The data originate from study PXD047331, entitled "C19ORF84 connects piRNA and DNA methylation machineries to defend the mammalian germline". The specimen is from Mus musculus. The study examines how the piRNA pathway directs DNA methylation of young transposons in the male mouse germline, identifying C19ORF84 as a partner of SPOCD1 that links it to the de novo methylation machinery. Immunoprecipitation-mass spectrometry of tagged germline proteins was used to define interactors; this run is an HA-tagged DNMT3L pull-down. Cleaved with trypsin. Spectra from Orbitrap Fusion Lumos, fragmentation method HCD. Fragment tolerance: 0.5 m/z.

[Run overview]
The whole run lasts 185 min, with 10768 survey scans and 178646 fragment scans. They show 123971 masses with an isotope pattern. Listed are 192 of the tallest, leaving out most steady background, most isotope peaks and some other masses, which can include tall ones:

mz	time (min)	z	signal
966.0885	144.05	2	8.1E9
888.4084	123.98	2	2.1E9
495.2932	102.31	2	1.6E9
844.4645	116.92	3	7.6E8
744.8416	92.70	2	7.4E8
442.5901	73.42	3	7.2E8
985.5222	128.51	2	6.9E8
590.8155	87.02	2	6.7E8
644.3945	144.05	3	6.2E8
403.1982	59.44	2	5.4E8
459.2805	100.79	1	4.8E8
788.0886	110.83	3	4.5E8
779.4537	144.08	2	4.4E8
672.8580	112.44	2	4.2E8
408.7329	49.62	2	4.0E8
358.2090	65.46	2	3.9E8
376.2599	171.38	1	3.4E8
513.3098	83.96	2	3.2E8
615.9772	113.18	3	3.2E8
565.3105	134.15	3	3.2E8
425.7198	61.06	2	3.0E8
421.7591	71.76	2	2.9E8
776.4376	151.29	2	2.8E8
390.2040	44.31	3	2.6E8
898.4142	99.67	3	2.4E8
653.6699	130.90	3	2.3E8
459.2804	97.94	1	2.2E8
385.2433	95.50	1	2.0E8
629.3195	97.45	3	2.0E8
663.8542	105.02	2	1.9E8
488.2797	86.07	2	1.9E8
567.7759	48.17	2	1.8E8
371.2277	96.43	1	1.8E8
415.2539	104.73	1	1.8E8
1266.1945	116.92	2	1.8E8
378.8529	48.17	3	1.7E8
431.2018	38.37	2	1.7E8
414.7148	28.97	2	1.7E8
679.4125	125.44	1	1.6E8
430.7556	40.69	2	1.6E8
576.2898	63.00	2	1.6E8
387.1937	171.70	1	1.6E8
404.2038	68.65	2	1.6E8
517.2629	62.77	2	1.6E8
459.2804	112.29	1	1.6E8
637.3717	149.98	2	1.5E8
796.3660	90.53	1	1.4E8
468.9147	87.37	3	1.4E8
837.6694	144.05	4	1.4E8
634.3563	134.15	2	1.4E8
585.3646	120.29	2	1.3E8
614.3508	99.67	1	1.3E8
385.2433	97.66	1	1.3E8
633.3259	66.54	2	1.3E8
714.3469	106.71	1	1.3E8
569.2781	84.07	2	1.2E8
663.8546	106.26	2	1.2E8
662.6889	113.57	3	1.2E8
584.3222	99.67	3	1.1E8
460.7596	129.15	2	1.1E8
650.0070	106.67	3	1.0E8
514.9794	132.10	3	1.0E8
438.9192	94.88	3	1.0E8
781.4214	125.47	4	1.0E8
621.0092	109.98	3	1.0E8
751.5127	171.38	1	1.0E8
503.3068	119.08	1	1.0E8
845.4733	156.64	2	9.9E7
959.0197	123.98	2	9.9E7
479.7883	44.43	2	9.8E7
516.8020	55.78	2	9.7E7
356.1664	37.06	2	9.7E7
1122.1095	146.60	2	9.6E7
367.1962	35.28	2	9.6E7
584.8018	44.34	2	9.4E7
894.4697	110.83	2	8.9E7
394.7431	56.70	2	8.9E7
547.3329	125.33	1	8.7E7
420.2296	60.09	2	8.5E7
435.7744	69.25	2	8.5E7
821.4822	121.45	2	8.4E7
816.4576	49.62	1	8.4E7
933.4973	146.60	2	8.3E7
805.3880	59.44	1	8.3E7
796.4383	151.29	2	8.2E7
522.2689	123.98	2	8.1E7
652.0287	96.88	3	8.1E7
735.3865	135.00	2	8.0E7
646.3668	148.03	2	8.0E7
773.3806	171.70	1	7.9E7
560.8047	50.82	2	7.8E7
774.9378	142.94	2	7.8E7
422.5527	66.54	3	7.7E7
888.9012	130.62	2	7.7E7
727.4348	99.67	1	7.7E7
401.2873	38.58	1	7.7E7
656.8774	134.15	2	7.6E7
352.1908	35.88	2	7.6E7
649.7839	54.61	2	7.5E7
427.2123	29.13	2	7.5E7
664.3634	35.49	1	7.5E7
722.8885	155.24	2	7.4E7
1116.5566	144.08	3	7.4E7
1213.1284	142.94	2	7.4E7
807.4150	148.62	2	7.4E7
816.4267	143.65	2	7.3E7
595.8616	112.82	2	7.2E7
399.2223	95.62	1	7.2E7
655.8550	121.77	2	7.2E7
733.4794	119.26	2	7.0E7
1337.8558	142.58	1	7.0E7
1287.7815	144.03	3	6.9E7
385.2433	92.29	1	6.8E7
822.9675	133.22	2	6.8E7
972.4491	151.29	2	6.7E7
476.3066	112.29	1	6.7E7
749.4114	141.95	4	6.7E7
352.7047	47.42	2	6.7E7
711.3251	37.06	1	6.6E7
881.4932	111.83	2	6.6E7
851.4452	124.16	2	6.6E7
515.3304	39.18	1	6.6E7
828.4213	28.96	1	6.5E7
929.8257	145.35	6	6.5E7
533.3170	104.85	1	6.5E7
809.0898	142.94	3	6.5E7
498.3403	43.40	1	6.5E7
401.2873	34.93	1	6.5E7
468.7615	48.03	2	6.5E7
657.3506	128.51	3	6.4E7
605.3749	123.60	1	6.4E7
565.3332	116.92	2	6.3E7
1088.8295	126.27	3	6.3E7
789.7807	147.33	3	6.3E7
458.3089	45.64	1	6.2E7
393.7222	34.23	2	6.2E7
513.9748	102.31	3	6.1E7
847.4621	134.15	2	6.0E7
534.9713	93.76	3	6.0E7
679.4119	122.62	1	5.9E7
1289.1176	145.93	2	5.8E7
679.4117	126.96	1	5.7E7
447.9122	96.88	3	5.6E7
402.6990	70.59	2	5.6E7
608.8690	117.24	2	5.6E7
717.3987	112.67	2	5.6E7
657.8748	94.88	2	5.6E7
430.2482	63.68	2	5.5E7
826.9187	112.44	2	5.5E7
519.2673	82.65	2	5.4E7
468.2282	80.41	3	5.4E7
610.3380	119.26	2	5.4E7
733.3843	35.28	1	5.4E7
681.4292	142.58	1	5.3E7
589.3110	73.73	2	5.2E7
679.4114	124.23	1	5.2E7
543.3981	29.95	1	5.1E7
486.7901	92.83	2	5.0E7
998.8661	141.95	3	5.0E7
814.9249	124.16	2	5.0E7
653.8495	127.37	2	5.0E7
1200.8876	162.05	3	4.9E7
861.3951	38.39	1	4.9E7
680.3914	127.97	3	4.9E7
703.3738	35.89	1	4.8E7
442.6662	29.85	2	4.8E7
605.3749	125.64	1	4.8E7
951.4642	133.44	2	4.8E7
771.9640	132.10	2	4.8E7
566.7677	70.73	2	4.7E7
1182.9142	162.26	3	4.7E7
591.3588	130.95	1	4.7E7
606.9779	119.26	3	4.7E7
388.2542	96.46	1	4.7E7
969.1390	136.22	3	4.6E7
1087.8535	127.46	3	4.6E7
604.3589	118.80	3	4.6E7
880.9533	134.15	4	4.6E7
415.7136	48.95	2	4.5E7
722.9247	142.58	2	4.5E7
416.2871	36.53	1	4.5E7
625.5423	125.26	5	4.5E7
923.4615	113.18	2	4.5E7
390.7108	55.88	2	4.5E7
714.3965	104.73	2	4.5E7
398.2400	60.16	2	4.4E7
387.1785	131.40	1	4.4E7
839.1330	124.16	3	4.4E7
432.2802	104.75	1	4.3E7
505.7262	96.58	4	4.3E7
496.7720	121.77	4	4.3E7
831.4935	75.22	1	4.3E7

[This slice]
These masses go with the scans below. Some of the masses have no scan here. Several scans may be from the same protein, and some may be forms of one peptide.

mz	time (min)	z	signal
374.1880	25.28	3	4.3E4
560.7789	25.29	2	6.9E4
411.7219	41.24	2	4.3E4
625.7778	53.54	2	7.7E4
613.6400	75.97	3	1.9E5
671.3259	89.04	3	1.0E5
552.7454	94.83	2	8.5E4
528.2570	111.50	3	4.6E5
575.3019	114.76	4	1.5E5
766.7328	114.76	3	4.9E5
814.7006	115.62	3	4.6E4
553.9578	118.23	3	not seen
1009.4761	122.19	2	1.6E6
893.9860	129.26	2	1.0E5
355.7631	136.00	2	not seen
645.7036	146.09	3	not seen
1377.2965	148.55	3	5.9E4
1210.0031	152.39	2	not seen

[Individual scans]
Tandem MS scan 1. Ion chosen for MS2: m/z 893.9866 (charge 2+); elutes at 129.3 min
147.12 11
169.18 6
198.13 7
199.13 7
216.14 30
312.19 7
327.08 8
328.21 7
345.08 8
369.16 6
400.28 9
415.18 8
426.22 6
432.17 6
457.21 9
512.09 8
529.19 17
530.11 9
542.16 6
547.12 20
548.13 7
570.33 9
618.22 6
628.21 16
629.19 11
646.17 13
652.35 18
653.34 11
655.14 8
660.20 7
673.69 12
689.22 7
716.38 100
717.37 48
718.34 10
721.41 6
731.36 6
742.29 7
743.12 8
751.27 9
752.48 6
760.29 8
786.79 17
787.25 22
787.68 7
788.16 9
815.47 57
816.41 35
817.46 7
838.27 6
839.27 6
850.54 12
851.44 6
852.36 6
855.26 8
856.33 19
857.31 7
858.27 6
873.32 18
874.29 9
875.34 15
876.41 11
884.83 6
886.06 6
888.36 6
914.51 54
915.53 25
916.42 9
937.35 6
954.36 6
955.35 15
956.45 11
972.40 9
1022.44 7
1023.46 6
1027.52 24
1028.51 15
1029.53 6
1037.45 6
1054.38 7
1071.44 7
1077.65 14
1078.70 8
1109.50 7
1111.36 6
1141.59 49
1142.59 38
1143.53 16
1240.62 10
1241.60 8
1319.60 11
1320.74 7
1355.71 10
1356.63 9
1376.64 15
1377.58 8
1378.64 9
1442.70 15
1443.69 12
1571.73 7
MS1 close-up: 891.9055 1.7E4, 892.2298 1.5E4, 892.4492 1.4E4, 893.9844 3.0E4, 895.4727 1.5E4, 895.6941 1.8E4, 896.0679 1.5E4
Candidate: NTESDVNLVVPLM(+15.99)VIK
Match confidence: 99%
Fragment ions:
147.12 y1
198.13 b2-H2O
199.13 b2-NH3
216.14 b2
327.08 b3-H2O
345.08 b3
415.18 b4-NH3
432.17 b4
529.19 b5-H2O
547.12 b5
548.13 b5 isotope
618.22 a6
628.21 b6-H2O
646.17 b6
716.38 y6
717.37 y6 isotope
742.29 b7-H2O
743.12 b7-NH3
760.29 b7
815.47 y7
816.41 y7 isotope
855.26 b8-H2O
856.33 b8-NH3
857.31 b8-NH3 isotope
873.32 b8
874.29 b8 isotope
914.51 y8
915.53 y8 isotope
954.36 b9-H2O
955.35 b9-NH3
972.40 b9
1027.52 y9
1028.51 y9 isotope
1054.38 b10-NH3
1071.44 b10
1141.59 y10
1142.59 y10 isotope
1240.62 y11
1241.60 y11 isotope
1355.71 y12
1356.63 y12 isotope
1442.70 y13
1443.69 y13 isotope
1571.73 y14

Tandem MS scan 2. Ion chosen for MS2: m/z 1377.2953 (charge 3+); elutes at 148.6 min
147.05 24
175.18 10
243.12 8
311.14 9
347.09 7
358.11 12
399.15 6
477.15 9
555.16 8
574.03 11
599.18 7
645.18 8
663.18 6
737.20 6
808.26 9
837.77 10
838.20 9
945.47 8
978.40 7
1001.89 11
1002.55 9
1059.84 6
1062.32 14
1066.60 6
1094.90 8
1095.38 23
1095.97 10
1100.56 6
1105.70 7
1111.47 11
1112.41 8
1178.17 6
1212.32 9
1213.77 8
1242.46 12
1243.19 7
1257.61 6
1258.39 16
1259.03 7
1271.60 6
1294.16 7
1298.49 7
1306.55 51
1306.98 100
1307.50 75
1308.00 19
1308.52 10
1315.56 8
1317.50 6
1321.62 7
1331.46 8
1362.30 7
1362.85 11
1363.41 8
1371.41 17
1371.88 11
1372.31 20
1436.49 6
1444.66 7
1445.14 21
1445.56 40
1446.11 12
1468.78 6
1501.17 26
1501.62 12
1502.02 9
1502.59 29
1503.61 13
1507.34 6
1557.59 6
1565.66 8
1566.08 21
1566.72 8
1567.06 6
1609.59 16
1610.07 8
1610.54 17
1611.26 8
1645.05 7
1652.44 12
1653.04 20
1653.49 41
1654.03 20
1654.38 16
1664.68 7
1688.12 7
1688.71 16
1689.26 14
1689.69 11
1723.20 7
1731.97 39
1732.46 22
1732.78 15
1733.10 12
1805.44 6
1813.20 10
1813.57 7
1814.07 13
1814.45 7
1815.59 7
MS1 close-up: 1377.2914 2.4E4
Candidate: LEDFYSASSELFEPYYGEGGVDGDGDITRPENINAFR
Match confidence: 99%
Fragment ions:
175.18 y1
243.12 b2
358.11 b3
477.15 a4
737.20 b6-H2O
838.20 y15 2+
1001.89 y19 2+
1066.60 y20 2+
1095.38 y21 2+
1111.47 b10-H2O
1112.41 b10-H2O isotope
1242.46 b11
1258.39 y23 2+ or y34 3+
1306.98 y24 2+
1362.30 y25-H2O 2+
1445.14 y26 2+
1445.56 y12
1501.17 y27 2+
1502.59 y13
1503.61 y13 isotope
1566.08 y28 2+
1609.59 y29 2+
1653.04 y30 2+
1688.71 y31 2+
1731.97 y32 2+
1813.20 y33 2+

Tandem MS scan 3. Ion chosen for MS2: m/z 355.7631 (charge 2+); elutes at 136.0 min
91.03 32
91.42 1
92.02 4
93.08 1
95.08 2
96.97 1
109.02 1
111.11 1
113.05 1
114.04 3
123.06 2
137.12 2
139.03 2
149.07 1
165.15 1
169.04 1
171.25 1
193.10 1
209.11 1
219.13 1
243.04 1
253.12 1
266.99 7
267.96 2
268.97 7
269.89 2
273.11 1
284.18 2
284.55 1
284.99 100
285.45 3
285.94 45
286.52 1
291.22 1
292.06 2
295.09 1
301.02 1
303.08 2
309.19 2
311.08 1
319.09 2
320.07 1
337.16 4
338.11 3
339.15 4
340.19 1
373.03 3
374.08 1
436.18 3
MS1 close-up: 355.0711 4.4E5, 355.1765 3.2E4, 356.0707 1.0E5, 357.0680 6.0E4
Candidate: unassigned

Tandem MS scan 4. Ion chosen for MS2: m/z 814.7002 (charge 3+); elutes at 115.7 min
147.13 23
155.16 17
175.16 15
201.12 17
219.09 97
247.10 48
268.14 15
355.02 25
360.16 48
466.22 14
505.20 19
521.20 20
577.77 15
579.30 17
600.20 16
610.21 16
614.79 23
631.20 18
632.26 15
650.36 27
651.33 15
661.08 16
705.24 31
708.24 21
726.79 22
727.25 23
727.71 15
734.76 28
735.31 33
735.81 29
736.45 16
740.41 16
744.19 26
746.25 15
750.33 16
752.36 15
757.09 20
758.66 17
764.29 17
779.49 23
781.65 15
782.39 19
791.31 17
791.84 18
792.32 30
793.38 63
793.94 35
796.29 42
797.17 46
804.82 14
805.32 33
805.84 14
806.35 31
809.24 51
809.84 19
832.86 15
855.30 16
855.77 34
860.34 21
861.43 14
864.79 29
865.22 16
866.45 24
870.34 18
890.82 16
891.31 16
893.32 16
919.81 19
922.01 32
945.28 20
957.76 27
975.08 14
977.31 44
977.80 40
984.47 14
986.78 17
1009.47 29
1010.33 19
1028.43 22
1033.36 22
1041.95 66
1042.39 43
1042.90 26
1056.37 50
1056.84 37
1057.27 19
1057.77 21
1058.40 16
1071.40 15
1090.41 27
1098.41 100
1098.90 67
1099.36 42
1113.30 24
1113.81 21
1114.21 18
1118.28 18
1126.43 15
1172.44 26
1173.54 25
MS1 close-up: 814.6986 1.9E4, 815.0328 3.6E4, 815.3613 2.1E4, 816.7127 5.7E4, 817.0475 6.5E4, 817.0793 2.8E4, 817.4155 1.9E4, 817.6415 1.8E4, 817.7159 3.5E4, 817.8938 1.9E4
Candidate: M(+15.99)VIEDETEFC(+57.02)GEELLHSM(+15.99)LK
Match confidence: 99%
Fragment ions:
147.13 y1
219.09 a2
247.10 b2
360.16 b3
631.20 y5
740.41 y12 2+
793.38 b13 2+
805.32 y13 2+
855.77 y14 2+
975.08 b16 2+
977.31 y16 2+
1041.95 y17 2+
1098.41 y18 2+

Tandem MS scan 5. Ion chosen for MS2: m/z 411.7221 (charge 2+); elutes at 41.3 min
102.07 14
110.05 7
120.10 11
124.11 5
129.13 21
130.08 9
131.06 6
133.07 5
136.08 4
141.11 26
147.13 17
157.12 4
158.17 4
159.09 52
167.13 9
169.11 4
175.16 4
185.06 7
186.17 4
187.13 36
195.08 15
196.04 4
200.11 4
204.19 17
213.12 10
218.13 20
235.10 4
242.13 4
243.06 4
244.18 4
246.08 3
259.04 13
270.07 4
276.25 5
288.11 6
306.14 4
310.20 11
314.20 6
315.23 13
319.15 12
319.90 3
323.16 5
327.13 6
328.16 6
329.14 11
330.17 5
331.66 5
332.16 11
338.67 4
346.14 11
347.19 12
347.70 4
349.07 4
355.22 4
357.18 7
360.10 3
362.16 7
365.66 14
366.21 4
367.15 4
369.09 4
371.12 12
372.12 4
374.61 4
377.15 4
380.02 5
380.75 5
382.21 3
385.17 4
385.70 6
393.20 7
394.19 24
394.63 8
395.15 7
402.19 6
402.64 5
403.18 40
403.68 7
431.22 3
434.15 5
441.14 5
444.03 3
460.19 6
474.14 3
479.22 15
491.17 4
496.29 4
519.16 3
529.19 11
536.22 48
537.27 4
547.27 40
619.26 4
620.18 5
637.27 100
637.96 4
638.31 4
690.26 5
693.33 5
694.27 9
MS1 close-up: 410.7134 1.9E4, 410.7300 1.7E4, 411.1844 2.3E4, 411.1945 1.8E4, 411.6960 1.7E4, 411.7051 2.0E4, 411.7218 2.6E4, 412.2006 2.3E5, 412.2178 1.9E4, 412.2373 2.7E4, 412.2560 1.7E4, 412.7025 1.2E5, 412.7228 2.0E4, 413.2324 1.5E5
Candidate: QFSALEK
Match confidence: 80%
Fragment ions:
120.10 F immonium
129.13 y1-H2O
147.13 y1
259.04 b2-NH3 or y2-NH3
346.14 b3-NH3
371.12 y3-H2O
403.18 prec-H2O 2+
434.15 b4
529.19 b5-H2O or y5-H2O
547.27 y5
694.27 y6

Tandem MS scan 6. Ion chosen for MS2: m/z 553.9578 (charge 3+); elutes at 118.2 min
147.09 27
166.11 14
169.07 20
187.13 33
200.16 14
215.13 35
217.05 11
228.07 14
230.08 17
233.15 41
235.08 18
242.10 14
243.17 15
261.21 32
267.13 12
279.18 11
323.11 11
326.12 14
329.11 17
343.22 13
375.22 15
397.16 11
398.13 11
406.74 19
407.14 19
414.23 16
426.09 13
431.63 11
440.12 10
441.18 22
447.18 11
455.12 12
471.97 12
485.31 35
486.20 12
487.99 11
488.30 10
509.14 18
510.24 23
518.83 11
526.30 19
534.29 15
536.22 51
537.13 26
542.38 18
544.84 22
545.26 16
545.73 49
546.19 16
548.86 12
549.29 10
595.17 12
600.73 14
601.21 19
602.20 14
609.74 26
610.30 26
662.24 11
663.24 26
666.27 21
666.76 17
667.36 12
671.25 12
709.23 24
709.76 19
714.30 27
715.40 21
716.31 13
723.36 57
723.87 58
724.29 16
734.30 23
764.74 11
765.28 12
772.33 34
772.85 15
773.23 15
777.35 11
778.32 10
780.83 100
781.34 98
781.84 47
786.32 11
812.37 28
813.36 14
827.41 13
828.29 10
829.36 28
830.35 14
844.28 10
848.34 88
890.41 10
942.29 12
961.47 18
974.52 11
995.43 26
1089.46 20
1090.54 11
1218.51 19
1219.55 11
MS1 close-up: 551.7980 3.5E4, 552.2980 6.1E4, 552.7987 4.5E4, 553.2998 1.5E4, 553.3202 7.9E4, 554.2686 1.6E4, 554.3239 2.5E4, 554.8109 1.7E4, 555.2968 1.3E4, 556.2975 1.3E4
Candidate: VDNLEDFLNDPLKK
Match confidence: 99%
Fragment ions:
147.09 y1
187.13 a2
215.13 b2
329.11 b3
414.23 y7 2+ or a4
485.31 y4
486.20 y4 isotope
487.99 y8 2+
545.73 y9 2+
609.74 y10 2+
666.27 y11 2+
714.30 y6
723.87 y12 2+
780.83 y13 2+
827.41 y7
974.52 y8
1089.46 y9
1090.54 y9 isotope
1218.51 y10
1219.55 y10 isotope

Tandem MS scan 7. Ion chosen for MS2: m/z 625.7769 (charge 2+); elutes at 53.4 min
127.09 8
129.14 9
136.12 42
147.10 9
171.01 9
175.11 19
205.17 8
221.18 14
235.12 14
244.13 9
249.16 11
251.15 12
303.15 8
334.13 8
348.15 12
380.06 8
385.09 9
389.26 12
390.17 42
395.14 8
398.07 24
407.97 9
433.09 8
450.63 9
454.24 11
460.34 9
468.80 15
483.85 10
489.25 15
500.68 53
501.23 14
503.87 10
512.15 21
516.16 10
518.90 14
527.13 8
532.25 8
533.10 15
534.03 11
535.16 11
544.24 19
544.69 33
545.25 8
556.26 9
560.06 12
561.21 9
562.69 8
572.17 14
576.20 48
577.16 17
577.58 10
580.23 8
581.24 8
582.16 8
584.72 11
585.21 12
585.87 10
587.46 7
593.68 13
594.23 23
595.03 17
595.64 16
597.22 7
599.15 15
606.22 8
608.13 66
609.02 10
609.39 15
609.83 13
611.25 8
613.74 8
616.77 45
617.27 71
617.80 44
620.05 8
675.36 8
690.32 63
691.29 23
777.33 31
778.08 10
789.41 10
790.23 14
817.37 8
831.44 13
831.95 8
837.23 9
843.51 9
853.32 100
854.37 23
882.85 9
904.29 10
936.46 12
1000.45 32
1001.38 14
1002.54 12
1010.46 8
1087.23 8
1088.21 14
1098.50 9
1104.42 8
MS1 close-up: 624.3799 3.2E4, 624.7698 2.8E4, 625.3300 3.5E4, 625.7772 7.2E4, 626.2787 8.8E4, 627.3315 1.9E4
Candidate: YSM(+15.99)YNSVSQR
Match confidence: 99%
Fragment ions:
175.11 y1
251.15 b2
303.15 y2
380.06 b3-H2O
390.17 y3
398.07 b3
489.25 y4
500.68 y8 2+
544.69 y9 2+
561.21 b4
576.20 y5
577.16 y5 isotope
616.77 prec-H2O 2+
690.32 y6
691.29 y6 isotope
853.32 y7
854.37 y7 isotope
1000.45 y8
1001.38 y8 isotope

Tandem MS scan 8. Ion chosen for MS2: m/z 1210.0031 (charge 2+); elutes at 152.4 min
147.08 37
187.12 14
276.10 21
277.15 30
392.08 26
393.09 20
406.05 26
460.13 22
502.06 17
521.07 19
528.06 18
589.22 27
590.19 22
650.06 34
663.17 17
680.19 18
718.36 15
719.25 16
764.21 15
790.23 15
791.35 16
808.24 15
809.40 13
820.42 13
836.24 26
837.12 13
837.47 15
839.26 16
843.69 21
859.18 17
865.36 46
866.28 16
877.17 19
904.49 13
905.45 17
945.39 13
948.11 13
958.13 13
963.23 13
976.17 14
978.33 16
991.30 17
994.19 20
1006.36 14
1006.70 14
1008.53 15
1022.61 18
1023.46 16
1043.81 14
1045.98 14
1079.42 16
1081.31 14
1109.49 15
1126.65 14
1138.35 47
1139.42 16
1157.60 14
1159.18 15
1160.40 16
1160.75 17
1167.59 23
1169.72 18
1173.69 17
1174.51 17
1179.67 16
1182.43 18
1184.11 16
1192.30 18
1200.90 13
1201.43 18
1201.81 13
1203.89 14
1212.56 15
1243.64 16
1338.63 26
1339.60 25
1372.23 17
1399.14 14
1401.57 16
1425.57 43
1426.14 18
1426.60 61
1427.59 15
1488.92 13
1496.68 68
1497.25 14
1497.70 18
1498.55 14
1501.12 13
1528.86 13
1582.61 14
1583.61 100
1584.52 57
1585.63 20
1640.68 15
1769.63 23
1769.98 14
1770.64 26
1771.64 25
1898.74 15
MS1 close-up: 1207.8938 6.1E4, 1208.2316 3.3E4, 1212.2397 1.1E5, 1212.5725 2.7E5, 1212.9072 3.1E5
Candidate: DEM(+15.99)EEWSASEAC(+57.02)LFEEALEK
Match confidence: 99%
Fragment ions:
147.08 y1
276.10 y2
392.08 b3
460.13 y4
521.07 b4
589.22 y5
650.06 b5
718.36 y6
808.24 a6
836.24 b6
837.12 b6 isotope
865.36 y7
866.28 y7 isotope
976.17 b8-H2O
978.33 y8
994.19 b8
1081.31 b9
1138.35 y9
1139.42 y9 isotope
1192.30 b10-H2O
1200.90 prec-H2O 2+
1338.63 y11
1339.60 y11 isotope
1425.57 y12
1496.68 y13
1583.61 y14
1584.52 y14 isotope
1769.63 y15
1898.74 y16

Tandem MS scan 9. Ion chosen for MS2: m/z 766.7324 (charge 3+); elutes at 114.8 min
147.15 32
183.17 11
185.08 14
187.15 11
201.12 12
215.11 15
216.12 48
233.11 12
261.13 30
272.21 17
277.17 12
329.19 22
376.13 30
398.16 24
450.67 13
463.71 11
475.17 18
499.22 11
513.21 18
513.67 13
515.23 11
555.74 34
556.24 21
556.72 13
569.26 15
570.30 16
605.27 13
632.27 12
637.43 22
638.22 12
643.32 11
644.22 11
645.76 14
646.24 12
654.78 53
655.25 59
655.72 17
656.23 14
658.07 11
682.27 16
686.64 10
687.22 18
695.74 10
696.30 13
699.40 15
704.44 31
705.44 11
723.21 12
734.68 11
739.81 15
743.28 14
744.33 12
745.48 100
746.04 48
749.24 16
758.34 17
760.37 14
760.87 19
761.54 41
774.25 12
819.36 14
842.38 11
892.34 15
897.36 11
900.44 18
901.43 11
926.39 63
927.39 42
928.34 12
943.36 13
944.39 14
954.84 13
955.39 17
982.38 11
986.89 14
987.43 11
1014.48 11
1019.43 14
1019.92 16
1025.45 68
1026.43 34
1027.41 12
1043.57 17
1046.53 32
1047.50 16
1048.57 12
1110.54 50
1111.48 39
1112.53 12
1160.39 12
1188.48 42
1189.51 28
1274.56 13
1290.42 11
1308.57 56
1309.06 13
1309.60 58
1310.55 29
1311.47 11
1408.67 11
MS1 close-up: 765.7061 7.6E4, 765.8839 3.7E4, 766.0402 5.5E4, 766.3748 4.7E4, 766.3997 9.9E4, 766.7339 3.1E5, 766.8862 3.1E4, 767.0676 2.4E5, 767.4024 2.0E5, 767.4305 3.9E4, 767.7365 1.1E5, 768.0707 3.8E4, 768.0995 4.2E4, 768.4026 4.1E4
Candidate: RDPVTLEDVYPIHM(+15.99)ILENK
Match confidence: 99%
Fragment ions:
147.15 y1
185.08 b3 2+
261.13 y2
272.21 b2
450.67 y7 2+
463.71 b8 2+
513.21 b9 2+
555.74 y9 2+
569.26 b5
637.43 y10 2+
643.32 b11 2+
682.27 b6
760.87 prec-H2O 3+
842.38 b14 2+
900.44 y7
901.43 y7 isotope
926.39 b8
927.39 b8 isotope
1014.48 y17 2+
1019.43 b17 2+
1025.45 b9
1026.43 b9 isotope
1110.54 y9
1111.48 y9 isotope
1188.48 b10
1189.51 b10 isotope

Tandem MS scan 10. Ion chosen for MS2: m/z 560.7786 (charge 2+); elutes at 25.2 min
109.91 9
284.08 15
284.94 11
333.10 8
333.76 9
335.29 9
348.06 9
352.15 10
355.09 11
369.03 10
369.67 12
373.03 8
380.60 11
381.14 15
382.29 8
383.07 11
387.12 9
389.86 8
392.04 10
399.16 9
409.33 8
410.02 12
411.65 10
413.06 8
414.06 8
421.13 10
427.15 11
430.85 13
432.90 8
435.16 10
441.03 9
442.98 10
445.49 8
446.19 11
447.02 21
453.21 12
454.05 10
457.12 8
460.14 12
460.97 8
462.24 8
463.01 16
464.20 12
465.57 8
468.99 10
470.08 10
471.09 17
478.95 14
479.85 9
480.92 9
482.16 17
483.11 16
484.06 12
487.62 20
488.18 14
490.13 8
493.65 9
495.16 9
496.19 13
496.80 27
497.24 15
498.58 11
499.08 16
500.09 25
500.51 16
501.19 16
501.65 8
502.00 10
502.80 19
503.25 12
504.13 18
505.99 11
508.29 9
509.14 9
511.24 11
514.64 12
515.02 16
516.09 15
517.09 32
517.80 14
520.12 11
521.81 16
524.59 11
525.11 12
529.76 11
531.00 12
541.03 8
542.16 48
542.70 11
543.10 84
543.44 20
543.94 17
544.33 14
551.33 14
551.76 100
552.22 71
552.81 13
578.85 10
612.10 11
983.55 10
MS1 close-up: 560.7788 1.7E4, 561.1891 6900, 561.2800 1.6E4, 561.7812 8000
Candidate: HGSSQDKPHK
Match confidence: 95%
Fragment ions:
284.08 y2
369.03 b4
381.14 y3
497.24 b5
509.14 y4
551.76 prec-H2O 2+
612.10 b6
983.55 y9

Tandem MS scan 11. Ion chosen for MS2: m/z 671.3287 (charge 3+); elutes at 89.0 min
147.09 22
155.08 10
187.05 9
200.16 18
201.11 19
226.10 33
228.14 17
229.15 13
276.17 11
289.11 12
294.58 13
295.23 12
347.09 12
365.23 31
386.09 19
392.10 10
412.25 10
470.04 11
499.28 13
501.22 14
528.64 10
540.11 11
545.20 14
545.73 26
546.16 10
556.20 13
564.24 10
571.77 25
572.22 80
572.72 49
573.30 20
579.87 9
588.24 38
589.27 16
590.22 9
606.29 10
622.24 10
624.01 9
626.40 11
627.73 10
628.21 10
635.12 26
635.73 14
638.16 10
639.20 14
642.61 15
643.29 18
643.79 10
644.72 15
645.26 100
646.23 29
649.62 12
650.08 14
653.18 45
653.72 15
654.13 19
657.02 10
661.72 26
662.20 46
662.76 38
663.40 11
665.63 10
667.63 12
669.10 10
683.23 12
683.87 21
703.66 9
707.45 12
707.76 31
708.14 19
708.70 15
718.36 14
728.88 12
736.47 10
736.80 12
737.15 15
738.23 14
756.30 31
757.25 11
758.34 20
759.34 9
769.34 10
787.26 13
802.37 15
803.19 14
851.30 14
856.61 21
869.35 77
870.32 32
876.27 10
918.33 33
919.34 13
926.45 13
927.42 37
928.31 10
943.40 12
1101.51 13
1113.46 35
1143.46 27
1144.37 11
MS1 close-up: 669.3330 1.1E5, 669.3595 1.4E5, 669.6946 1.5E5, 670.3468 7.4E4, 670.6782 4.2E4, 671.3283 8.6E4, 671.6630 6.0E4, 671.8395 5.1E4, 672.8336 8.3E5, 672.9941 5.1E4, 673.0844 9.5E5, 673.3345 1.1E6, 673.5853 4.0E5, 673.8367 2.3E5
Candidate: ADAKDPASLPQC(+57.02)LGPGC(+57.02)VR
Match confidence: 99%
Fragment ions:
187.05 b2
386.09 b4
501.22 b5
572.22 y10 2+
588.24 y5
589.27 y5 isotope
627.73 b12 2+
645.26 y6
646.23 y6 isotope
707.76 y13 2+
756.30 b8 or y14 2+
758.34 y7
759.34 y7 isotope
869.35 b9
870.32 b9 isotope
918.33 y8
1143.46 y10
1144.37 y10 isotope

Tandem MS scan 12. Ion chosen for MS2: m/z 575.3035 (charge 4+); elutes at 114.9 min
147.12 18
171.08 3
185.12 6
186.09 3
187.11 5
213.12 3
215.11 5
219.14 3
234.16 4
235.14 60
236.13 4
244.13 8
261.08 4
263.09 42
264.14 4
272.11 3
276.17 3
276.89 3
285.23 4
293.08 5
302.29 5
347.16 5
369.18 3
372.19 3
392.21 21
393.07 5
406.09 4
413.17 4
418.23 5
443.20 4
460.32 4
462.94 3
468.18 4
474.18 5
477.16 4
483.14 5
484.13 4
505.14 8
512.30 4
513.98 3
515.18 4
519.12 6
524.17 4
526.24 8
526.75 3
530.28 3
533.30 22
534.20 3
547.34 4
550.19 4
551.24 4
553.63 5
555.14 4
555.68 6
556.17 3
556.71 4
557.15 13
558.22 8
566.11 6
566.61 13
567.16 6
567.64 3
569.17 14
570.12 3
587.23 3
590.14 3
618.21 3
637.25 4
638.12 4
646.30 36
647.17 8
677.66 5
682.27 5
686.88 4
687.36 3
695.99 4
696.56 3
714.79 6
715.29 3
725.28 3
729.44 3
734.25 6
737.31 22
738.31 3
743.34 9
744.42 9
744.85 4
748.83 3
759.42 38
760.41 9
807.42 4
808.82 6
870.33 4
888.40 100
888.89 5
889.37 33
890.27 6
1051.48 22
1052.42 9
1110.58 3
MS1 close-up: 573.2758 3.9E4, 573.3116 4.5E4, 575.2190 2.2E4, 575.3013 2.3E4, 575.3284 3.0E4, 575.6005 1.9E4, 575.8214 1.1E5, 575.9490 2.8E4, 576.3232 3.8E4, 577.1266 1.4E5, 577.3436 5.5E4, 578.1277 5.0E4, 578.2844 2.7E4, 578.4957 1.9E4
The same neutral mass as scan 9, at another charge and at about the same time. The peaks in common include scan 9's b2, b5, y1, y2 and y9.
Candidate: RDPVTLEDVYPIHM(+15.99)ILENK
Match confidence: 98%
Fragment ions:
147.12 y1
261.08 y2
272.11 b2
369.18 b3
468.18 b4
569.17 b5
570.12 b5 isotope
759.42 b13-H2O 2+
1110.58 y9

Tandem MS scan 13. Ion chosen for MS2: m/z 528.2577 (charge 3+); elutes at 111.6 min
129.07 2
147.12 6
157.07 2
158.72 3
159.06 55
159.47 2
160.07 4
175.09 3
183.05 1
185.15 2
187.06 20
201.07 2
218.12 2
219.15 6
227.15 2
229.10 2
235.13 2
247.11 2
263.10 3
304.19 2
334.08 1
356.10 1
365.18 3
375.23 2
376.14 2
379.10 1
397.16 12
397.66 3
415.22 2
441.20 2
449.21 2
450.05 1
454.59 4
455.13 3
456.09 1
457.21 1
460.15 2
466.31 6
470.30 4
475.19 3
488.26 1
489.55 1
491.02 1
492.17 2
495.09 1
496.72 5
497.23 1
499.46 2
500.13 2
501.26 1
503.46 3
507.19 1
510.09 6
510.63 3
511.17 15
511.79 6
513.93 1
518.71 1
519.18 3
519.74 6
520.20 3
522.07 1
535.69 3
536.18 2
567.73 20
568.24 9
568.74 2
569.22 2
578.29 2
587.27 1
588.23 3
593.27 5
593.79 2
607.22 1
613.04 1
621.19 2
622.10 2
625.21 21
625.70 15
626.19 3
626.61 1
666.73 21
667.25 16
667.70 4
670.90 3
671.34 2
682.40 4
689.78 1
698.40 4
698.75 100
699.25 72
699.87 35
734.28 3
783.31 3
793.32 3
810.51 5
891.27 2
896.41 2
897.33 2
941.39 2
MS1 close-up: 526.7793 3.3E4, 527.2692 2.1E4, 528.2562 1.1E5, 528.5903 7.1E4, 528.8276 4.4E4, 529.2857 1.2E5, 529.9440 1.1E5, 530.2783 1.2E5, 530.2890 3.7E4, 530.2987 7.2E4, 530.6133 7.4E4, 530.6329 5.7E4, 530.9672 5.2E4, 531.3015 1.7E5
Candidate: SVFDILDGEEM(+15.99)RR
Match confidence: 99%
Fragment ions:
159.06 a2
175.09 y1
187.06 b2
397.16 y6 2+
449.21 b4
511.17 y8 2+
567.73 y9 2+
625.21 y10 2+
698.75 y11 2+
793.32 y6

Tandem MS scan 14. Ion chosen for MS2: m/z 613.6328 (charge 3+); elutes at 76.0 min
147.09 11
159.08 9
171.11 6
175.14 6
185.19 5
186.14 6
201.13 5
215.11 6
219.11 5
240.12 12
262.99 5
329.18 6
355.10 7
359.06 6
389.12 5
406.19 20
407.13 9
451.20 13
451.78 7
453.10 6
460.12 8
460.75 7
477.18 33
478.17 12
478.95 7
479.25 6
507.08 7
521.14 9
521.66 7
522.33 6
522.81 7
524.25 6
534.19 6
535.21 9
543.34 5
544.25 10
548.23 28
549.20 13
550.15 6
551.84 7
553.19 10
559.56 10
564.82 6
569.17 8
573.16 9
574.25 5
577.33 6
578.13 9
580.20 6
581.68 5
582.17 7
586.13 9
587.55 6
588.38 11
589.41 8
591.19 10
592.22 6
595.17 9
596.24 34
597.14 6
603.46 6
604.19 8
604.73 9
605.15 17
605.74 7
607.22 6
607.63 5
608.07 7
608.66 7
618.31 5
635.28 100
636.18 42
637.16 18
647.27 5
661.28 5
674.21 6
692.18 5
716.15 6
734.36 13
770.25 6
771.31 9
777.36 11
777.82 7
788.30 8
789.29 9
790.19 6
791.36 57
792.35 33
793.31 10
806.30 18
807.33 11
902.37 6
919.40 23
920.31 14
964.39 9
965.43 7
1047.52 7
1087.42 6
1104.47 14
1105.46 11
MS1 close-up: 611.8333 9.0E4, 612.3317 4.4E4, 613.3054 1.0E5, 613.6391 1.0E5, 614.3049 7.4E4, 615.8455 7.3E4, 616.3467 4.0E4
Candidate: EKGEFTN(+0.98)LQGVSAASSGR
Match confidence: 60%
Runners-up: EKGEFTNLQ(+0.98)GVSAASSGR (confidence 30%)
These differ only in where the modification sits.
Fragment ions (best match):
175.14 y1
215.11 y2-NH3
240.12 b2-H2O
389.12 y4-NH3
406.19 y4
451.20 y10-H2O 2+
477.18 y5
478.17 y5 isotope
544.25 b10-H2O 2+
548.23 y6
549.20 y6 isotope
553.19 b10 2+
573.16 b5-H2O
591.19 b5
635.28 y7
636.18 y7 isotope
734.36 y8
789.29 b7-H2O
791.36 y9 or y16 2+
919.40 y10
1087.42 b10-H2O

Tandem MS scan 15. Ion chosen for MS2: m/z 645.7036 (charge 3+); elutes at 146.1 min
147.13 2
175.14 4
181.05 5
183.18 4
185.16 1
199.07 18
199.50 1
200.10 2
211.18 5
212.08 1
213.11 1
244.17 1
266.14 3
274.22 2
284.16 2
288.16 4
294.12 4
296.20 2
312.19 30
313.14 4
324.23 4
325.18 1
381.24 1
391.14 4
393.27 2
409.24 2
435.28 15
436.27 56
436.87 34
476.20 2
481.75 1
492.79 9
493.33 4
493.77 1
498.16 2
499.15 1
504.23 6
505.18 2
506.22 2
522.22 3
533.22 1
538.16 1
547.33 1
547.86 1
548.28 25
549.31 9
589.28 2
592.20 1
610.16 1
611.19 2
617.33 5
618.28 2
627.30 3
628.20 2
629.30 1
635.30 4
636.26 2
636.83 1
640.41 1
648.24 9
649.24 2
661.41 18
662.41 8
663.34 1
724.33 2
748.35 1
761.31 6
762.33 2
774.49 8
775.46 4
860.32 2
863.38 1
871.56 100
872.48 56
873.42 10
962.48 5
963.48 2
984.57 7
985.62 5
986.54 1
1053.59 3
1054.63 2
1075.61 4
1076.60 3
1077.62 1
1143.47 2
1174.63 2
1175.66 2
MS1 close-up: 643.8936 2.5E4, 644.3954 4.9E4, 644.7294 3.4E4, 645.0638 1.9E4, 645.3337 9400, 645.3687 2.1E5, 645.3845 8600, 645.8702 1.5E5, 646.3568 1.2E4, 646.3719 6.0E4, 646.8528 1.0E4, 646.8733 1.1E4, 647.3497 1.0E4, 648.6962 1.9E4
Candidate: ISAIHILDVLVLN(+0.98)GSDVR
Match confidence: 95%
Fragment ions:
175.14 y1
476.20 y4
504.23 b5-H2O
505.18 b5-H2O isotope
522.22 b5
617.33 b6-H2O
618.28 b6-H2O isotope
635.30 b6
648.24 y6
649.24 y6 isotope
761.31 y7
762.33 y7 isotope
962.48 b9
963.48 b9 isotope
1075.61 b10
1076.60 b10 isotope

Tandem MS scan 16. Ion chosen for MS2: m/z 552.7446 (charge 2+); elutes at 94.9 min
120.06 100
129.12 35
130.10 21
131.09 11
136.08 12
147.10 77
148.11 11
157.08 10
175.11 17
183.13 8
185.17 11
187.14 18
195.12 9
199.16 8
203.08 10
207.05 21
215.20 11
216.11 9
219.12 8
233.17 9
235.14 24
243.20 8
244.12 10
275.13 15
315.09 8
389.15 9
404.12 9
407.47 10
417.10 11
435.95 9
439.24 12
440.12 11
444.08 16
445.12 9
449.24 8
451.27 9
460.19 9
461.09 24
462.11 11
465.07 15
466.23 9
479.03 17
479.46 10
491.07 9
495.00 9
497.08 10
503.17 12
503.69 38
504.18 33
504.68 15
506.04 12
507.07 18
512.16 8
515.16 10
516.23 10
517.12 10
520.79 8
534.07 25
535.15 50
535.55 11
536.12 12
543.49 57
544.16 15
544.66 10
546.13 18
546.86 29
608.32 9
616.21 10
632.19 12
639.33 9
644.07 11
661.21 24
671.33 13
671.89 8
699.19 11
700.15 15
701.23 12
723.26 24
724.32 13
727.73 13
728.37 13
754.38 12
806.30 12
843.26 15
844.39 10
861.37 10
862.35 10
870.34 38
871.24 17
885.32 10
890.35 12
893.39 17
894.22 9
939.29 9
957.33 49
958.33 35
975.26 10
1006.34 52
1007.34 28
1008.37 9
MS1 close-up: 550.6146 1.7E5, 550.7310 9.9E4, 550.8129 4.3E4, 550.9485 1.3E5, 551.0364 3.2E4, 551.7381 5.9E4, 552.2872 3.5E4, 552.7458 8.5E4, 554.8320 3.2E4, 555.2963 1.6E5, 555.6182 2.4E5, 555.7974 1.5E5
Candidate: FSM(+15.99)DFWQK
Match confidence: 99%
Fragment ions:
129.12 y1-H2O
147.10 y1
207.05 a2
235.14 b2
275.13 y2
497.08 b4
543.49 prec-H2O 2+
608.32 y4
723.26 y5
724.32 y5 isotope
870.34 y6
871.24 y6 isotope
957.33 y7

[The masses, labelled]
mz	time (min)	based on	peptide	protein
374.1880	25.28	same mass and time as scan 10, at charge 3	HGSSQDKPHK	Gtf3c1
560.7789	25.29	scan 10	HGSSQDKPHK	Gtf3c1
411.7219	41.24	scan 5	QFSALEK (uncertain)	Gtf3c1, if the peptide is right
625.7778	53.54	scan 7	YSM(+15.99)YNSVSQR	Cmtr1
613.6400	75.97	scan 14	EKGEFTN(+0.98)LQGVSAASSGR (site uncertain)	Trim3
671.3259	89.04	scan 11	ADAKDPASLPQC(+57.02)LGPGC(+57.02)VR	Cxxc1
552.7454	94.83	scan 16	FSM(+15.99)DFWQK	Eed
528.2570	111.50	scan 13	SVFDILDGEEM(+15.99)RR	Cmtr1
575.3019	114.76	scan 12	RDPVTLEDVYPIHM(+15.99)ILENK	Gtf3c1
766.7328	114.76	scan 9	RDPVTLEDVYPIHM(+15.99)ILENK	Gtf3c1
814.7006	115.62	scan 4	M(+15.99)VIEDETEFC(+57.02)GEELLHSM(+15.99)LK	Cmtr1
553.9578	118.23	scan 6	VDNLEDFLNDPLKK	Gtf3c1
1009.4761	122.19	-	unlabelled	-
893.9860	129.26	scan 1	NTESDVNLVVPLM(+15.99)VIK	Cmtr1
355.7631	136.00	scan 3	unlabelled	-
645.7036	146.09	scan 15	ISAIHILDVLVLN(+0.98)GSDVR	Cmtr1
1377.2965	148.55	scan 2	LEDFYSASSELFEPYYGEGGVDGDGDITRPENINAFR	Cmtr1
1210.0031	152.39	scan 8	DEM(+15.99)EEWSASEAC(+57.02)LFEEALEK	Mta3

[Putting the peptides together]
- Scans 1, 2, 4, 7, 13 and 15: 6 peptides of Cap-specific mRNA (nucleoside-2'-O-)-methyltransferase 1 (Cmtr1, Q9DBC3). These scans cover residues 83-92, 181-200, 203-215, 309-345, 471-486 and 654-671 of its 837 residues.
- Scans 6, 9, 10 and 12: 3 peptides of General transcription factor 3C polypeptide 1 (Gtf3c1, Q8K284). These scans cover residues 89-107, 601-610 and 923-936 of its 2101 residues. Scan 5 may belong here too.